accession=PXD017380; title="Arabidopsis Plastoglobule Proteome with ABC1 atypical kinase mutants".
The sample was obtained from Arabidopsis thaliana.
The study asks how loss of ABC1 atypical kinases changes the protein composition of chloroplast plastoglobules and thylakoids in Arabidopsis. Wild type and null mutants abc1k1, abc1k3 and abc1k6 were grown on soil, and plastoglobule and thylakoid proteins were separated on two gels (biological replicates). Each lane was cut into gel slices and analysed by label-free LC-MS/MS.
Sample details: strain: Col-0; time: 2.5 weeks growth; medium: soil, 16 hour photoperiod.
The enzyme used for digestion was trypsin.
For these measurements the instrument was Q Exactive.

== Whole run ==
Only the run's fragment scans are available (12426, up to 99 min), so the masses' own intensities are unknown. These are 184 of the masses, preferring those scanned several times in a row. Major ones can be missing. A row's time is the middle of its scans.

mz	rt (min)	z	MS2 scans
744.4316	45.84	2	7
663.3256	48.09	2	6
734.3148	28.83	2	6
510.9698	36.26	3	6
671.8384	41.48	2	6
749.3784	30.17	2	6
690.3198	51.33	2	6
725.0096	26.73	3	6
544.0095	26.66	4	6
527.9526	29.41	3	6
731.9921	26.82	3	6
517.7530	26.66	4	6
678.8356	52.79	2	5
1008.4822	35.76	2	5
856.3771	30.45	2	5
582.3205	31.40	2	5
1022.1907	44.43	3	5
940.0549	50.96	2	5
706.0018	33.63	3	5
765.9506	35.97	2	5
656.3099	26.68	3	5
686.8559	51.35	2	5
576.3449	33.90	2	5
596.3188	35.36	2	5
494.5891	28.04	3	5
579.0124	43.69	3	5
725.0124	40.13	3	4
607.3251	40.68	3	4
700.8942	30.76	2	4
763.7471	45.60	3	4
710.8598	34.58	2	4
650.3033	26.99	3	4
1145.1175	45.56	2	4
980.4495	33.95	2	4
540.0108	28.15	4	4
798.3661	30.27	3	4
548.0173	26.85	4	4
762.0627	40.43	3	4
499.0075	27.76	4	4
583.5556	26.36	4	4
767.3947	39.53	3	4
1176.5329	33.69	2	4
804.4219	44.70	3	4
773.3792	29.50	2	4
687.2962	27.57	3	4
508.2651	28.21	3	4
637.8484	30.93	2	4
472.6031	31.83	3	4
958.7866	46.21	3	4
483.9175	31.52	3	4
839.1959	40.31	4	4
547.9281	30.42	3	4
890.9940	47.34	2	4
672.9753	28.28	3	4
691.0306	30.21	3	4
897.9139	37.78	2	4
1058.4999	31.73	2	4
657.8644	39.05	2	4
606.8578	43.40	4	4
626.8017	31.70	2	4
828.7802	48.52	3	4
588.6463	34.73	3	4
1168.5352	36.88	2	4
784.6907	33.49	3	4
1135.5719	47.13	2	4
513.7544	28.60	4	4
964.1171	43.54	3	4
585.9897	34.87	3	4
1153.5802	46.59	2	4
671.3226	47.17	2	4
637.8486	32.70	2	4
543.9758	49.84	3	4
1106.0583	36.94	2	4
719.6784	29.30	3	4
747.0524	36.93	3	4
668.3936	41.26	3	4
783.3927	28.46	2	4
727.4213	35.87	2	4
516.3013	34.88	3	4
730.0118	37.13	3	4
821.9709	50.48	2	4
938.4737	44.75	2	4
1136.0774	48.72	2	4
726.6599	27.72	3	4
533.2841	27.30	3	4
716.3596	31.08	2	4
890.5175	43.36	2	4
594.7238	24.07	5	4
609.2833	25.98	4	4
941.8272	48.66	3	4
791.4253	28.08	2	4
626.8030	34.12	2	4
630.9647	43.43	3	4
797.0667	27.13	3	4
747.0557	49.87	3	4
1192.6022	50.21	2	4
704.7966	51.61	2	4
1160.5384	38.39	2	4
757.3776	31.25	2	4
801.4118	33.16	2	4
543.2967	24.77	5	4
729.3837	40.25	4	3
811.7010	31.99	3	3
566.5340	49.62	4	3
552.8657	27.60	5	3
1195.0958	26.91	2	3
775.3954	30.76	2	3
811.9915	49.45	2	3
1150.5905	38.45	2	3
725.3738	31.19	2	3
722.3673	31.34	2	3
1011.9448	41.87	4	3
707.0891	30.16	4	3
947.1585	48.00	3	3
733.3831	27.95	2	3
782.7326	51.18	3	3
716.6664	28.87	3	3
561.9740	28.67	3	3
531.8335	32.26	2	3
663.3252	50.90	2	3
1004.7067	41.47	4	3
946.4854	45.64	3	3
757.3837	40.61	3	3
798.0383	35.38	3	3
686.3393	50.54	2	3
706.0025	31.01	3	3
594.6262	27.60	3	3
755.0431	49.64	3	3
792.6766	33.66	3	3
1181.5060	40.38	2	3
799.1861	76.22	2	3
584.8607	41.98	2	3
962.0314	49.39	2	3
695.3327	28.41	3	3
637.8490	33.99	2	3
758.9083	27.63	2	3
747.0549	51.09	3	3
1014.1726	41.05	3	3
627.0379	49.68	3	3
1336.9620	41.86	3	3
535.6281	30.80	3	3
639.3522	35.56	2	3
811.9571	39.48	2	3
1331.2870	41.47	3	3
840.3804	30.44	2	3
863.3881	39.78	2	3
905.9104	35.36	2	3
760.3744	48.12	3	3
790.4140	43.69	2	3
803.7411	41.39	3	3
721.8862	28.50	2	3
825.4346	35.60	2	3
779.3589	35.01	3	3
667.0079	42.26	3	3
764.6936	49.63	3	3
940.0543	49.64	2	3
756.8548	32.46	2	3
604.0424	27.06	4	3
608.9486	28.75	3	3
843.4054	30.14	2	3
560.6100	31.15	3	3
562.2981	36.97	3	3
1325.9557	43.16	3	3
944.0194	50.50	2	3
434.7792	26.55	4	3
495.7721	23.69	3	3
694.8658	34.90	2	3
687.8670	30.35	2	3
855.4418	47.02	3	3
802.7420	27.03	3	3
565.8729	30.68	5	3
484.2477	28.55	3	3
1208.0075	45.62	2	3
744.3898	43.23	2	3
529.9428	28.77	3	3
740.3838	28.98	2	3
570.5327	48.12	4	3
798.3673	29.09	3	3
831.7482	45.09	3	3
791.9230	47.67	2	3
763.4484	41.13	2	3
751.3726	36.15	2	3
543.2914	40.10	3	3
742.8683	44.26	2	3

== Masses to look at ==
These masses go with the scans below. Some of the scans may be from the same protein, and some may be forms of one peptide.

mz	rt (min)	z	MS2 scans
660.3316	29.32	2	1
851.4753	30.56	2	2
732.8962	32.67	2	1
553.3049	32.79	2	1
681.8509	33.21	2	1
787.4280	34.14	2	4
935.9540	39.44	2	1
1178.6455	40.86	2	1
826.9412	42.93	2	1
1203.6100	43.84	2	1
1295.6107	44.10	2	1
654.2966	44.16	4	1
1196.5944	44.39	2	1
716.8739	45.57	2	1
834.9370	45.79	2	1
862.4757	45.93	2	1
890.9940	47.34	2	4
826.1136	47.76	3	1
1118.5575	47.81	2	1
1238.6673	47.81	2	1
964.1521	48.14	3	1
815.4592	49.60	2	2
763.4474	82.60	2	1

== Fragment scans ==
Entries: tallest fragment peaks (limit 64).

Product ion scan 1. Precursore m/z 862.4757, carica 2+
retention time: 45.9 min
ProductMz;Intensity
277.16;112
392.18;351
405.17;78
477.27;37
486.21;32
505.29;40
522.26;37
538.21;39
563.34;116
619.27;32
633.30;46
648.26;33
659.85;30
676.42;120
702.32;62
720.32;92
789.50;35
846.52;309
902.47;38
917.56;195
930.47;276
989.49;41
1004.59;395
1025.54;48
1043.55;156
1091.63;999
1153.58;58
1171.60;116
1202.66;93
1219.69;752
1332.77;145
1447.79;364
Labelled peaks: 563.34 (y5) | 676.42 (y6 +L) | 789.50 (y7 +L) | 846.52 (y8 +G) | 917.56 (y9 +A) | 1004.59 (y10 +S) | 1091.63 (y11 +S) | 1219.69 (y12 +Q) | 1332.77 (y13 +L) | 1447.79 (y14 +D) | 277.16 (b2 +YL) | 392.18 (b3 +D) | 1202.66 (y12-NH3)
Peptide call: YLDLQSSAGLLGFAIR
Assignment confidence: 99%
Could also be: none
From: Protein RETICULATA, chloroplastic (RE, B9DFK5)

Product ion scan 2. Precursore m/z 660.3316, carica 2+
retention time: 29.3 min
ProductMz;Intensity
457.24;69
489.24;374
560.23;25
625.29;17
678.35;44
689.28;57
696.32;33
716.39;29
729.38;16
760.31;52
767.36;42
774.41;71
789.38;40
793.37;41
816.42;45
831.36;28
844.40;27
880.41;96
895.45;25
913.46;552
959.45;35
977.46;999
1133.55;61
Labelled peaks: 678.35 (y6) | 793.37 (y7 +D) | 880.41 (y8 +S) | 977.46 (y9 +P) | 489.24 (y9(2+)) | 729.38 (y7-CH4SO) | 913.46 (y9-CH4SO) | 959.45 (y9-H2O) | 689.28 (internal-PSDM[+15.9949]LE)
Peptide call: GATLPSDM[+15.9949]LEAAK
Assignment confidence: 90%
Could also be: none
From: Protein RETICULATA, chloroplastic (RE, B9DFK5)

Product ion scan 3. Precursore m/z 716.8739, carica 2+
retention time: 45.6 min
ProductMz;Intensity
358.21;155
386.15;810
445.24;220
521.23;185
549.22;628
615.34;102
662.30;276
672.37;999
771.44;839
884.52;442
Labelled peaks: 358.21 (y3 +NPK) | 445.24 (y4 +S) | 615.34 (y6 +AV) | 672.37 (y7 +G) | 771.44 (y8 +V) | 884.52 (y9 +L) | 386.15 (b3 +[+27.9949]-ELD) | 549.22 (b4 +Y) | 662.30 (b5 +L) | 521.23 (a4)
Peptide call: [+27.9949]-ELDYLVGAVSNPK
Assignment confidence: 90%
Could also be: none
From: Phosphoglycerate kinase 1, chloroplastic (PGK1, Q9LD57) (or a close relative)

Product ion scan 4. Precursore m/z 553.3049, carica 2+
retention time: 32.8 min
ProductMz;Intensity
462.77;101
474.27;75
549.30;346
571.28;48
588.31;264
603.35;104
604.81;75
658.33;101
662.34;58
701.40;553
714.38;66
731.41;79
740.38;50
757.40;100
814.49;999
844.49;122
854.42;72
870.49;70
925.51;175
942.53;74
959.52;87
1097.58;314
Labelled peaks: 474.27 (y4) | 588.31 (y5 +N) | 701.40 (y6 +I) | 814.49 (y7 +I) | 942.53 (y8 +Q) | 571.28 (y5-NH3) | 925.51 (y8-NH3) | 462.77 (y8-H2O(2+))
Peptide call: YQIINGLER
Assignment confidence: 99%
Could also be: none
From: Protein RETICULATA, chloroplastic (RE, B9DFK5) (or a close relative)

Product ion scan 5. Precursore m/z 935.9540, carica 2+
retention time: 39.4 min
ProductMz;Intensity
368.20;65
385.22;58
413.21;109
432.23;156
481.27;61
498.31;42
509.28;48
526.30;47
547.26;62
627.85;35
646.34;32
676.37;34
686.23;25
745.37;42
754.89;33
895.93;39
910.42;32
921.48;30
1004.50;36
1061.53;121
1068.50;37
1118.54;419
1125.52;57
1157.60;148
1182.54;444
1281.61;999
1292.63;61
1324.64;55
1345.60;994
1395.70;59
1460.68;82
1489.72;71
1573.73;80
Labelled peaks: 432.23 (y3 +WAR) | 547.26 (y4 +D) | 646.34 (y5 +V) | 1068.50 (y8 +M[+15.9949]QF) | 1125.52 (y9 +G) | 1182.54 (y10 +G) | 1345.60 (y11 +Y) | 526.30 (b5) | 1324.64 (b12) | 1004.50 (y8-CH4SO) | 1061.53 (y9-CH4SO) | 1118.54 (y10-CH4SO) | 1281.61 (y11-CH4SO) | 509.28 (b5-NH3)
Peptide call: LANNIYGGM[+15.9949]QFVDWAR
Assignment confidence: 99%
Could also be: none
From: Protein RETICULATA, chloroplastic (RE, B9DFK5)

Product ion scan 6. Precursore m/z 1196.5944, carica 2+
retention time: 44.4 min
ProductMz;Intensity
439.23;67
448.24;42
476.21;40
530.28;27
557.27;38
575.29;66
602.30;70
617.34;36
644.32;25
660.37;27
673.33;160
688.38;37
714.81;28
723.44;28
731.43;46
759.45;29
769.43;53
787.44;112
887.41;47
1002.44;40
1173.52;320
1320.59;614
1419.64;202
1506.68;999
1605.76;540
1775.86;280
Labelled peaks: 439.23 (y3 +YEK) | 673.33 (y5 +AY) | 887.41 (y7 +VD) | 1002.44 (y8 +D) | 1173.52 (y10 +GN) | 1320.59 (y11 +F) | 1419.64 (y12 +V) | 1506.68 (y13 +S) | 1605.76 (y14 +V) | 1775.86 (y16 +GL) | 617.34 (b6) | 787.44 (b8 +GL) | 769.43 (b8-H2O) | 759.45 (a8)
Peptide call: VVITGM[+15.9949]GLVSVFGNDVDAYYEK
Assignment confidence: 90%
Could also be: none
From: 3-oxoacyl-[acyl-carrier-protein] synthase I, chloroplastic (KAS1, P52410)

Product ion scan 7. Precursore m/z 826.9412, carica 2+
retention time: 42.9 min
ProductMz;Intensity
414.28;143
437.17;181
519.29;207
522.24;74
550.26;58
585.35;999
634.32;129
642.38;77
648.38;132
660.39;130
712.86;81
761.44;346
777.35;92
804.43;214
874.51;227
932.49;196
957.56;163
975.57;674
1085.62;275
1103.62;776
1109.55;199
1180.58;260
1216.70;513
Labelled peaks: 660.39 (y5) | 761.44 (y6 +T) | 874.51 (y7 +L) | 975.57 (y8 +T) | 1103.62 (y9 +Q) | 1216.70 (y10 +L) | 437.17 (b4) | 550.26 (b5 +L) | 585.35 (y4-H2O) | 957.56 (y8-H2O) | 1085.62 (y9-H2O)
Peptide call: SGYELQTLTGW[+15.9949]LLR
Assignment confidence: 35%
Could also be: none
From: Fructose-1,6-bisphosphatase 1, chloroplastic (CFBP1, P25851), if the peptide is right

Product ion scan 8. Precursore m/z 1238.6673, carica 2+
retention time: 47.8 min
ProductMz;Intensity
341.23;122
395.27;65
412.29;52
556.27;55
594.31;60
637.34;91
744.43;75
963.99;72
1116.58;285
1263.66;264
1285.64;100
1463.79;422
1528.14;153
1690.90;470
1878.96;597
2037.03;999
Labelled peaks: 744.43 (y6) | 1116.58 (y10) | 1263.66 (y11 +F) | 1463.79 (y13 +TV) | 1690.90 (y16 +GGL) | 1878.96 (y18 +GM) | 2037.03 (y20 +GT)
Peptide call: AGVLVGTGMGGLTVFSEGVQNLIEK
Assignment confidence: 90%
Could also be: none
From: 3-oxoacyl-[acyl-carrier-protein] synthase I, chloroplastic (KAS1, P52410)

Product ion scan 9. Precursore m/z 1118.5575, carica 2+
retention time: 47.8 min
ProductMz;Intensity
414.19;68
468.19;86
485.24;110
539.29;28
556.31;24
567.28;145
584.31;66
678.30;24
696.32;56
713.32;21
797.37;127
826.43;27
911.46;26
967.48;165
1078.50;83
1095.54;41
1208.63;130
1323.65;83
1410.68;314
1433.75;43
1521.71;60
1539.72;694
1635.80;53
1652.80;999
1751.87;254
Labelled peaks: 567.28 (y4) | 696.32 (y5 +E) | 797.37 (y6 +T) | 967.48 (y8 +GL) | 1095.54 (y9 +Q) | 1208.63 (y10 +L) | 1323.65 (y11 +D) | 1410.68 (y12 +S) | 1539.72 (y13 +E) | 1652.80 (y14 +I) | 1751.87 (y15 +V) | 485.24 (b5) | 584.31 (b6 +V) | 826.43 (b8 +IE) | 678.30 (y5-H2O) | 1078.50 (y9-NH3) | 1521.71 (y13-H2O) | 1635.80 (y14-NH3) | 556.31 (a6)
Peptide call: NGLEAVIESDLQGLTEYEQK
Assignment confidence: 99%
Could also be: none
From: Malate dehydrogenase, chloroplastic (At3g47520, Q9SN86)

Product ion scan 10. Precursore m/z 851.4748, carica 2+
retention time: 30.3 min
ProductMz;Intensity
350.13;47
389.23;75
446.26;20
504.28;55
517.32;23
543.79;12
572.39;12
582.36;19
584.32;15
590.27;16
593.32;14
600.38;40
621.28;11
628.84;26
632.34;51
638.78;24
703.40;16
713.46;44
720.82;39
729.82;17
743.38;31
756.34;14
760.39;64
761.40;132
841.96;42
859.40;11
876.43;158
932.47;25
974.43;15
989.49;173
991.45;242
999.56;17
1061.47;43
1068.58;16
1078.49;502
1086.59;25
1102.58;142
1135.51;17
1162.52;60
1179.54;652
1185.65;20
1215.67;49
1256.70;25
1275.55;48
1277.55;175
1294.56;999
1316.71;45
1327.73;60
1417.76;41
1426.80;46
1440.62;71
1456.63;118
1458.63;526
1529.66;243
Labelled peaks: 446.26 (y4) | 703.40 (y7 +SVA) | 932.47 (y10 +GGD) | 989.49 (y11 +G) | 1102.58 (y12 +I) | 1215.67 (y13 +I) | 1316.71 (y14 +T) | 1417.76 (y15 +T) | 600.38 (b6) | 713.46 (b7 +I) | 999.56 (b11) | 1086.59 (b12 +S) | 543.79 (b12(2+)) | 1185.65 (b13 +V) | 593.32 (b13(2+)) | 1256.70 (b14 +A) | 628.84 (b14(2+)) | 1327.73 (b15 +A) | 1426.80 (b16 +V) | 582.36 (b6-H2O) | 1068.58 (b12-H2O) | 584.32 (b13-H2O(2+))
Peptide call: KGVTTIIGGGDSVAAVEK
Assignment confidence: 99%
Could also be: none
From: Phosphoglycerate kinase 1, chloroplastic (PGK1, Q9LD57) (or a close relative)

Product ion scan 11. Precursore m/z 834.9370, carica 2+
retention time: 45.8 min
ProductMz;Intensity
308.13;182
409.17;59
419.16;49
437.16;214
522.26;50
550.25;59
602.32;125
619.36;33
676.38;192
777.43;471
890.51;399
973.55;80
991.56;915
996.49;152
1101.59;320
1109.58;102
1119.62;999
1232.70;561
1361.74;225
Labelled peaks: 619.36 (y4) | 676.38 (y5 +G) | 777.43 (y6 +T) | 890.51 (y7 +L) | 991.56 (y8 +T) | 1119.62 (y9 +Q) | 1232.70 (y10 +L) | 1361.74 (y11 +E) | 308.13 (b3 +SGY) | 437.16 (b4 +E) | 550.25 (b5 +L) | 973.55 (y8-H2O) | 419.16 (b4-H2O) | 409.17 (a4)
Peptide call: SGYELQTLTGW[+31.9898]LLR
Assignment confidence: 85%
Could also be: none
From: Fructose-1,6-bisphosphatase 1, chloroplastic (CFBP1, P25851)

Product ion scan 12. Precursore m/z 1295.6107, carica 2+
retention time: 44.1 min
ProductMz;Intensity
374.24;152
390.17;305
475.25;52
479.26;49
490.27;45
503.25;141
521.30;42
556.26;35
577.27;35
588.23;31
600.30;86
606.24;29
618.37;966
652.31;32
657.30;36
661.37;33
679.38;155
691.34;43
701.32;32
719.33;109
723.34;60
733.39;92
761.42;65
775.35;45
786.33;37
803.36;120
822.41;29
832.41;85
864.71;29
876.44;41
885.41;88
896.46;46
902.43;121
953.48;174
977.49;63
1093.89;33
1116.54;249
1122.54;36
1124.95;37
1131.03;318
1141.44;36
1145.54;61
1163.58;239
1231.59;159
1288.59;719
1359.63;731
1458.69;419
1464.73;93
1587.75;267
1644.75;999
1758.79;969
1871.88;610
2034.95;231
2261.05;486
Labelled peaks: 374.24 (y4) | 521.30 (y5 +F) | 618.37 (y6 +P) | 733.39 (y7 +D) | 896.46 (y8 +Y) | 953.48 (y9 +G) | 1116.54 (y10 +Y) | 1288.59 (y12 +GD) | 1458.69 (y14 +VA) | 1587.75 (y15 +E) | 1644.75 (y16 +G) | 1758.79 (y17 +N) | 1871.88 (y18 +L) | 2034.95 (y19 +Y) | 2261.05 (y21 +PE) | 1131.03 (y21(2+)) | 556.26 (b5) | 719.33 (b6 +Y) | 832.41 (b7 +L) | 1231.59 (b11) | 1359.63 (b13 +AG) | 701.32 (b6-H2O) | 503.25 (internal-IPEY)
Peptide call: SEIPEYLNGEVAGDYGYDPFGLGK
Assignment confidence: 99%
Could also be: none
From: Chlorophyll a-b binding protein CP26, chloroplastic (LHCB5, Q9XF89)

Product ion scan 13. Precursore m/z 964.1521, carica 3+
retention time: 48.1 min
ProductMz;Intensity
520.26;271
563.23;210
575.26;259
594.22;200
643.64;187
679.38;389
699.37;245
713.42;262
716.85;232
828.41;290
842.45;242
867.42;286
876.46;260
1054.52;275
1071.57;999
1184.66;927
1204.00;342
Labelled peaks: 713.42 (y6) | 842.45 (y7 +E) | 1071.57 (y9 +TQ) | 1184.66 (y10 +L) | 867.42 (b8) | 1054.52 (y9-NH3) | 520.26 (b5-H2O) | 594.22 (internal-PM[+15.9949]YGE)
Peptide call: GVFSFTLDPM[+15.9949]YGEFVLTQENIEIPK
Assignment confidence: 60%
Could also be: none
From: Fructose-1,6-bisphosphatase 1, chloroplastic (CFBP1, P25851), if the peptide is right

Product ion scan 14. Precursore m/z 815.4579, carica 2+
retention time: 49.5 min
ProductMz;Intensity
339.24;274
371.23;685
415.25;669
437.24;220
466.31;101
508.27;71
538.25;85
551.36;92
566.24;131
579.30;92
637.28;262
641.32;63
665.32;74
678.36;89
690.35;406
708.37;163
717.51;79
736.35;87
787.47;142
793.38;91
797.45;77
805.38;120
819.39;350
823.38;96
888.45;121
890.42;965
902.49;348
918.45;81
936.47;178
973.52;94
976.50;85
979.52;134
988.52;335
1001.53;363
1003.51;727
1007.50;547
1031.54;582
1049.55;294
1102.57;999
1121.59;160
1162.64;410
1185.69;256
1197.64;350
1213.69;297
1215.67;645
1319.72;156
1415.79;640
Labelled peaks: 415.25 (y4) | 466.31 (b5) | 902.49 (b9) | 1031.54 (b10 +E) | 1102.57 (b11 +A) | 1215.67 (b12 +I) | 1197.64 (b12-H2O)
Peptide call: VLPGVIALDEAIPVTV, carrying an aluminium ion in place of three protons (+23.958 Da) at an undetermined site
Assignment confidence: 40%
Could also be: none
From: Phosphoglycerate kinase 1, chloroplastic (PGK1, Q9LD57), if the peptide is right

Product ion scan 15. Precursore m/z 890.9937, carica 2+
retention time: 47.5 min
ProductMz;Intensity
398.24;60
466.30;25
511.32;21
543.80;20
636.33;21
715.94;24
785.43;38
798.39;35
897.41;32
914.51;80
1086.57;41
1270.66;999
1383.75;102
Labelled peaks: 785.43 (y6) | 1086.57 (y9 +PGF) | 543.80 (y9(2+)) | 1270.66 (y11 +PS) | 1383.75 (y12 +L) | 398.24 (b4) | 511.32 (b5 +L)
Peptide call: ANVLLPSPGFPWDLVR
Assignment confidence: 90%
Could also be: none
From: Cystine lyase CORI3 (CORI3, Q9SUR6)

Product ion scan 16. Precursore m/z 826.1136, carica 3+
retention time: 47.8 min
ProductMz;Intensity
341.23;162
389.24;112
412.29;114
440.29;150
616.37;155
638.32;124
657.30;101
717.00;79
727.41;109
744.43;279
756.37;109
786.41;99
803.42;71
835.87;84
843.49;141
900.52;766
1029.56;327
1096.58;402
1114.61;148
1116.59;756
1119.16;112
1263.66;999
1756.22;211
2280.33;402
Same neutral mass as scan 8, in a different charge state and at about the same time. The peaks in common include scan 8's y6, y10 and y11.
Labelled peaks: 389.24 (y3 +IEK) | 616.37 (y5 +NL) | 744.43 (y6 +Q) | 843.49 (y7 +V) | 900.52 (y8 +G) | 1029.56 (y9 +E) | 1116.59 (y10 +S) | 1263.66 (y11 +F) | 440.29 (b5) | 786.41 (b9) | 1114.61 (b13) | 727.41 (y6-NH3) | 1096.58 (b13-H2O)
Peptide call: AGVLVGTGMGGLTVFSEGVQNLIEK
Assignment confidence: 90%
Could also be: none
From: 3-oxoacyl-[acyl-carrier-protein] synthase I, chloroplastic (KAS1, P52410)

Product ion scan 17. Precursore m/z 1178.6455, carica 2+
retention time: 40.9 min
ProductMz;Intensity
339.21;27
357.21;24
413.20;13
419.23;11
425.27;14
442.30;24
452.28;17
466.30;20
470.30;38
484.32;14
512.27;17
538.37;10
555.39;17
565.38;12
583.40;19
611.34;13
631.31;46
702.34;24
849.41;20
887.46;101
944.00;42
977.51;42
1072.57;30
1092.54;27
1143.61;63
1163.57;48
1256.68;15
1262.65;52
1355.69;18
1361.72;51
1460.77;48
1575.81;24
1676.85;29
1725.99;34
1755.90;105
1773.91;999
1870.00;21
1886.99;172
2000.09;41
Labelled peaks: 631.31 (y6) | 702.34 (y7 +A) | 849.41 (y8 +F) | 977.51 (y9 +K) | 1092.54 (y10 +D) | 1163.57 (y11 +A) | 1262.65 (y12 +V) | 1361.72 (y13 +V) | 1460.77 (y14 +V) | 1575.81 (y15 +D) | 1676.85 (y16 +T) | 1773.91 (y17 +P) | 887.46 (y17(2+)) | 1886.99 (y18 +L) | 944.00 (y18(2+)) | 2000.09 (y19 +L) | 357.21 (b4) | 470.30 (b5 +L) | 1725.99 (b17) | 1755.90 (y17-H2O) | 339.21 (b4-H2O) | 442.30 (a5) | 413.20 (internal-PTDV) | 512.27 (internal-PTDVV) | 611.34 (internal-PTDVVV)
Peptide call: GVSLLLPTDVVVADKFAPDANSK
Assignment confidence: 99%
Could also be: none
From: Phosphoglycerate kinase 1, chloroplastic (PGK1, Q9LD57)

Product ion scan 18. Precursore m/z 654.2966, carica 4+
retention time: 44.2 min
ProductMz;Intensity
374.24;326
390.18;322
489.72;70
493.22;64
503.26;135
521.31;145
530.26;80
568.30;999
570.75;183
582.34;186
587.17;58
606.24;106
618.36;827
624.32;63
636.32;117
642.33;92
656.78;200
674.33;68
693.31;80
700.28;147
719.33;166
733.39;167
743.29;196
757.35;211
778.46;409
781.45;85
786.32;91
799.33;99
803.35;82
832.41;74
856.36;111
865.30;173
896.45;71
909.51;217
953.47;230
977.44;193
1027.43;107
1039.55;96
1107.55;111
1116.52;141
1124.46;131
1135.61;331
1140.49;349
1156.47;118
Labelled peaks: 374.24 (y4) | 521.31 (y5 +F) | 618.36 (y6 +P) | 733.39 (y7 +D) | 896.45 (y8 +Y) | 953.47 (y9 +G) | 1116.52 (y10 +Y) | 743.29 (b6) | 856.36 (b7 +L) | 1027.43 (b9 +NG) | 1156.47 (b10 +E)
Peptide call: SEIPEYLNGEVAGDYGYDPFGLGK and an aluminium ion in place of three protons (+23.958 Da), position not fixed by the fragments
Assignment confidence: 40%
Could also be: none
From: Chlorophyll a-b binding protein CP26, chloroplastic (LHCB5, Q9XF89), if the peptide is right

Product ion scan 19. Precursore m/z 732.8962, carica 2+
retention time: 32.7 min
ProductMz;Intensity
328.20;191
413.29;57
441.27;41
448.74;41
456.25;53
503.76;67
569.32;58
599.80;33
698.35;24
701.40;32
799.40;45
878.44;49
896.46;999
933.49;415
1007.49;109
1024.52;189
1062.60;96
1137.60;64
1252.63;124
Labelled peaks: 569.32 (y4) | 698.35 (y5 +E) | 1024.52 (y8 +PTQ) | 441.27 (b3 +RQR) | 896.46 (b7) | 448.74 (b7(2+)) | 1007.49 (y8-NH3) | 503.76 (y8-H2O(2+))
Peptide call: RQRPTQEKHER
Assignment confidence: 90%
Could also be: none
From: hypothetical protein (AT9943_LOCUS21258, A0A7G2FDD8)

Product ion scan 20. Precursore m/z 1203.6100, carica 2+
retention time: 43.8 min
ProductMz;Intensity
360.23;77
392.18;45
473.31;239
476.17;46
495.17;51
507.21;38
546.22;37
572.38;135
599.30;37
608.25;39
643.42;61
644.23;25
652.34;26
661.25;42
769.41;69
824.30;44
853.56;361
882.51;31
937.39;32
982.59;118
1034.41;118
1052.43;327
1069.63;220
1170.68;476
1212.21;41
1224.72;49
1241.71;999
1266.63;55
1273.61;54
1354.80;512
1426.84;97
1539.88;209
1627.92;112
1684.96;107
Labelled peaks: 360.23 (y3 +VNK) | 473.31 (y4 +L) | 572.38 (y5 +V) | 643.42 (y6 +A) | 853.56 (y8 +PL) | 982.59 (y9 +E) | 1069.63 (y10 +S) | 1170.68 (y11 +T) | 1241.71 (y12 +A) | 1354.80 (y13 +I) | 1539.88 (y15 +NA) | 392.18 (b3 +DIY) | 507.21 (b4 +D) | 608.25 (b5 +T) | 1052.43 (b10) | 1034.41 (b10-H2O)
Peptide call: DIYDTDGSNAIATSEPLAVLVNK
Assignment confidence: 99%
Could also be: none
From: Carboxyl-terminal-processing peptidase 2, chloroplastic (CTPA2, O23614)

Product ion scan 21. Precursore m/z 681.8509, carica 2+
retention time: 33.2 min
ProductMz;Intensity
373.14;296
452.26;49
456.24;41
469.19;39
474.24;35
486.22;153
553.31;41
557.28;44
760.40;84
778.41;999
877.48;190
Labelled peaks: 553.31 (y5) | 778.41 (y8 +PGA) | 877.48 (y9 +V) | 373.14 (b3 +NEE) | 486.22 (b4 +L) | 760.40 (y8-H2O) | 469.19 (b4-NH3)
Peptide call: NEELVPGATFTGK
Assignment confidence: 90%
Could also be: none
From: Polyprotein of EF-Ts, chloroplastic (PETs, Q9SZD6)

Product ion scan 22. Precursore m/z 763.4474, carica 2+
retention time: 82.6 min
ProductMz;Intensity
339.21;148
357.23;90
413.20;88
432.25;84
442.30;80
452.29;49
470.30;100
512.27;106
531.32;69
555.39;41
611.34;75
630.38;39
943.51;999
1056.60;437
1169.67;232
Compared with scan 17, this peptide measures about 830.40 Da lighter. Shared peaks include that scan's b5. Shifted by that mass: scan 17's y12 to 432.25 (y4 here), y13 to 531.32 (y5 here), y14 to 630.38 (y6 here), y17 to 943.51 (y9 here), y18 to 1056.60 (y10 here).
Labelled peaks: 432.25 (y4) | 531.32 (y5 +V) | 630.38 (y6 +V) | 943.51 (y9 +PTD) | 1056.60 (y10 +L) | 1169.67 (y11 +L) | 470.30 (b5) | 339.21 (b4-H2O) | 452.29 (b5-H2O) | 512.27 (internal-PTDVV) | 611.34 (internal-PTDVVV)
Peptide call: GVSLLLPTDVVVADK
Assignment confidence: 90%
Could also be: none
From: Phosphoglycerate kinase 1, chloroplastic (PGK1, Q9LD57)

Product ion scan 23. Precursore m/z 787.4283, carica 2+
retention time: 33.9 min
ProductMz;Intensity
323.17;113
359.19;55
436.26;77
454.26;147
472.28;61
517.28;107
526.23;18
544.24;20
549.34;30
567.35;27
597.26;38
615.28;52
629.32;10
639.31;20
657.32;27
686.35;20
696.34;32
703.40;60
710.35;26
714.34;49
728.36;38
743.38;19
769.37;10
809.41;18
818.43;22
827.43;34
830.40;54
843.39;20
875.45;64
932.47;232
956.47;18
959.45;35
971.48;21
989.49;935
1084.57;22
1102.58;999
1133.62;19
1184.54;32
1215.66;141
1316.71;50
Compared with scan 10, the neutral mass is about 128.09 Da lighter. Shared peaks include scan 10's y7, y10, y11, y12, y13 and y14. Shifted by that mass: scan 10's b6 to 472.28 (b5 here).
Labelled peaks: 703.40 (y7) | 818.43 (y8 +D) | 875.45 (y9 +G) | 932.47 (y10 +G) | 989.49 (y11 +G) | 1102.58 (y12 +I) | 1215.66 (y13 +I) | 1316.71 (y14 +T) | 359.19 (b4) | 472.28 (b5 +I) | 971.48 (y11-H2O) | 1084.57 (y12-H2O) | 454.26 (b5-H2O) | 567.35 (b6-H2O)
Peptide call: GVTTIIGGGDSVAAVEK
Assignment confidence: 99%
Could also be: none
From: Phosphoglycerate kinase 1, chloroplastic (PGK1, Q9LD57) (or a close relative)

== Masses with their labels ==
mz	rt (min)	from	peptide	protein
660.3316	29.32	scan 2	GATLPSDM[+15.9949]LEAAK	RE
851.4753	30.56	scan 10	KGVTTIIGGGDSVAAVEK	PGK1 (or a close relative)
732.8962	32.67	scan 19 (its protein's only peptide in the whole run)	RQRPTQEKHER	hypothetical protein (A0A7G2FDD8) (rests on one peptide)
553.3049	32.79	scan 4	YQIINGLER	RE (or a close relative)
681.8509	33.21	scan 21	NEELVPGATFTGK	PETs
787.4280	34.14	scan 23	GVTTIIGGGDSVAAVEK	PGK1 (or a close relative)
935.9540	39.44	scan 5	LANNIYGGM[+15.9949]QFVDWAR	RE
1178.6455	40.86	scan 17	GVSLLLPTDVVVADKFAPDANSK	PGK1
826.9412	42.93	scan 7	SGYELQTLTGW[+15.9949]LLR (only a guess)	CFBP1, if the peptide is right
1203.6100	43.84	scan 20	DIYDTDGSNAIATSEPLAVLVNK	CTPA2
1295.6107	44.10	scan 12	SEIPEYLNGEVAGDYGYDPFGLGK	LHCB5
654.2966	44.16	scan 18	SEIPEYLNGEVAGDYGYDPFGLGK plus an aluminium ion in place of three protons (+23.958 Da), site not determined (only a guess)	LHCB5, if the peptide is right
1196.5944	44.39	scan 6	VVITGM[+15.9949]GLVSVFGNDVDAYYEK	KAS1
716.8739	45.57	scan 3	[+27.9949]-ELDYLVGAVSNPK	PGK1 (or a close relative)
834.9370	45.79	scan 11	SGYELQTLTGW[+31.9898]LLR	CFBP1
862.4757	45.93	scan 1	YLDLQSSAGLLGFAIR	RE
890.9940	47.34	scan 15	ANVLLPSPGFPWDLVR	CORI3
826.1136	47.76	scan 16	AGVLVGTGMGGLTVFSEGVQNLIEK	KAS1
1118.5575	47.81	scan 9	NGLEAVIESDLQGLTEYEQK	At3g47520
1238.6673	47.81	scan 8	AGVLVGTGMGGLTVFSEGVQNLIEK	KAS1
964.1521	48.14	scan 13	GVFSFTLDPM[+15.9949]YGEFVLTQENIEIPK (uncertain)	CFBP1, if the peptide is right
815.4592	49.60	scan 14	VLPGVIALDEAIPVTV + an aluminium ion in place of three protons (+23.958 Da) (site open) (only a guess)	PGK1, if the peptide is right
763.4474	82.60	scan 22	GVSLLLPTDVVVADK	PGK1

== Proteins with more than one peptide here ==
- Scans 1, 2, 4 and 5: 4 peptides of Protein RETICULATA, chloroplastic (RE, B9DFK5). These scans cover residues 162-174, 186-201, 380-388 and 412-427 of its 432 residues. 1 of the peptides could also come from a close relative.
- Scans 3, 10, 17, 22 and 23: 5 peptides of Phosphoglycerate kinase 1, chloroplastic (PGK1, Q9LD57). These scans cover residues 254-266, 337-359 and 424-441 of its 481 residues. 3 of the peptides could also come from a close relative. Scan 14 may belong here too.
- Scans 6, 8 and 16: 2 peptides of 3-oxoacyl-[acyl-carrier-protein] synthase I, chloroplastic (KAS1, P52410). These scans cover residues 63-84 and 161-185 of its 473 residues.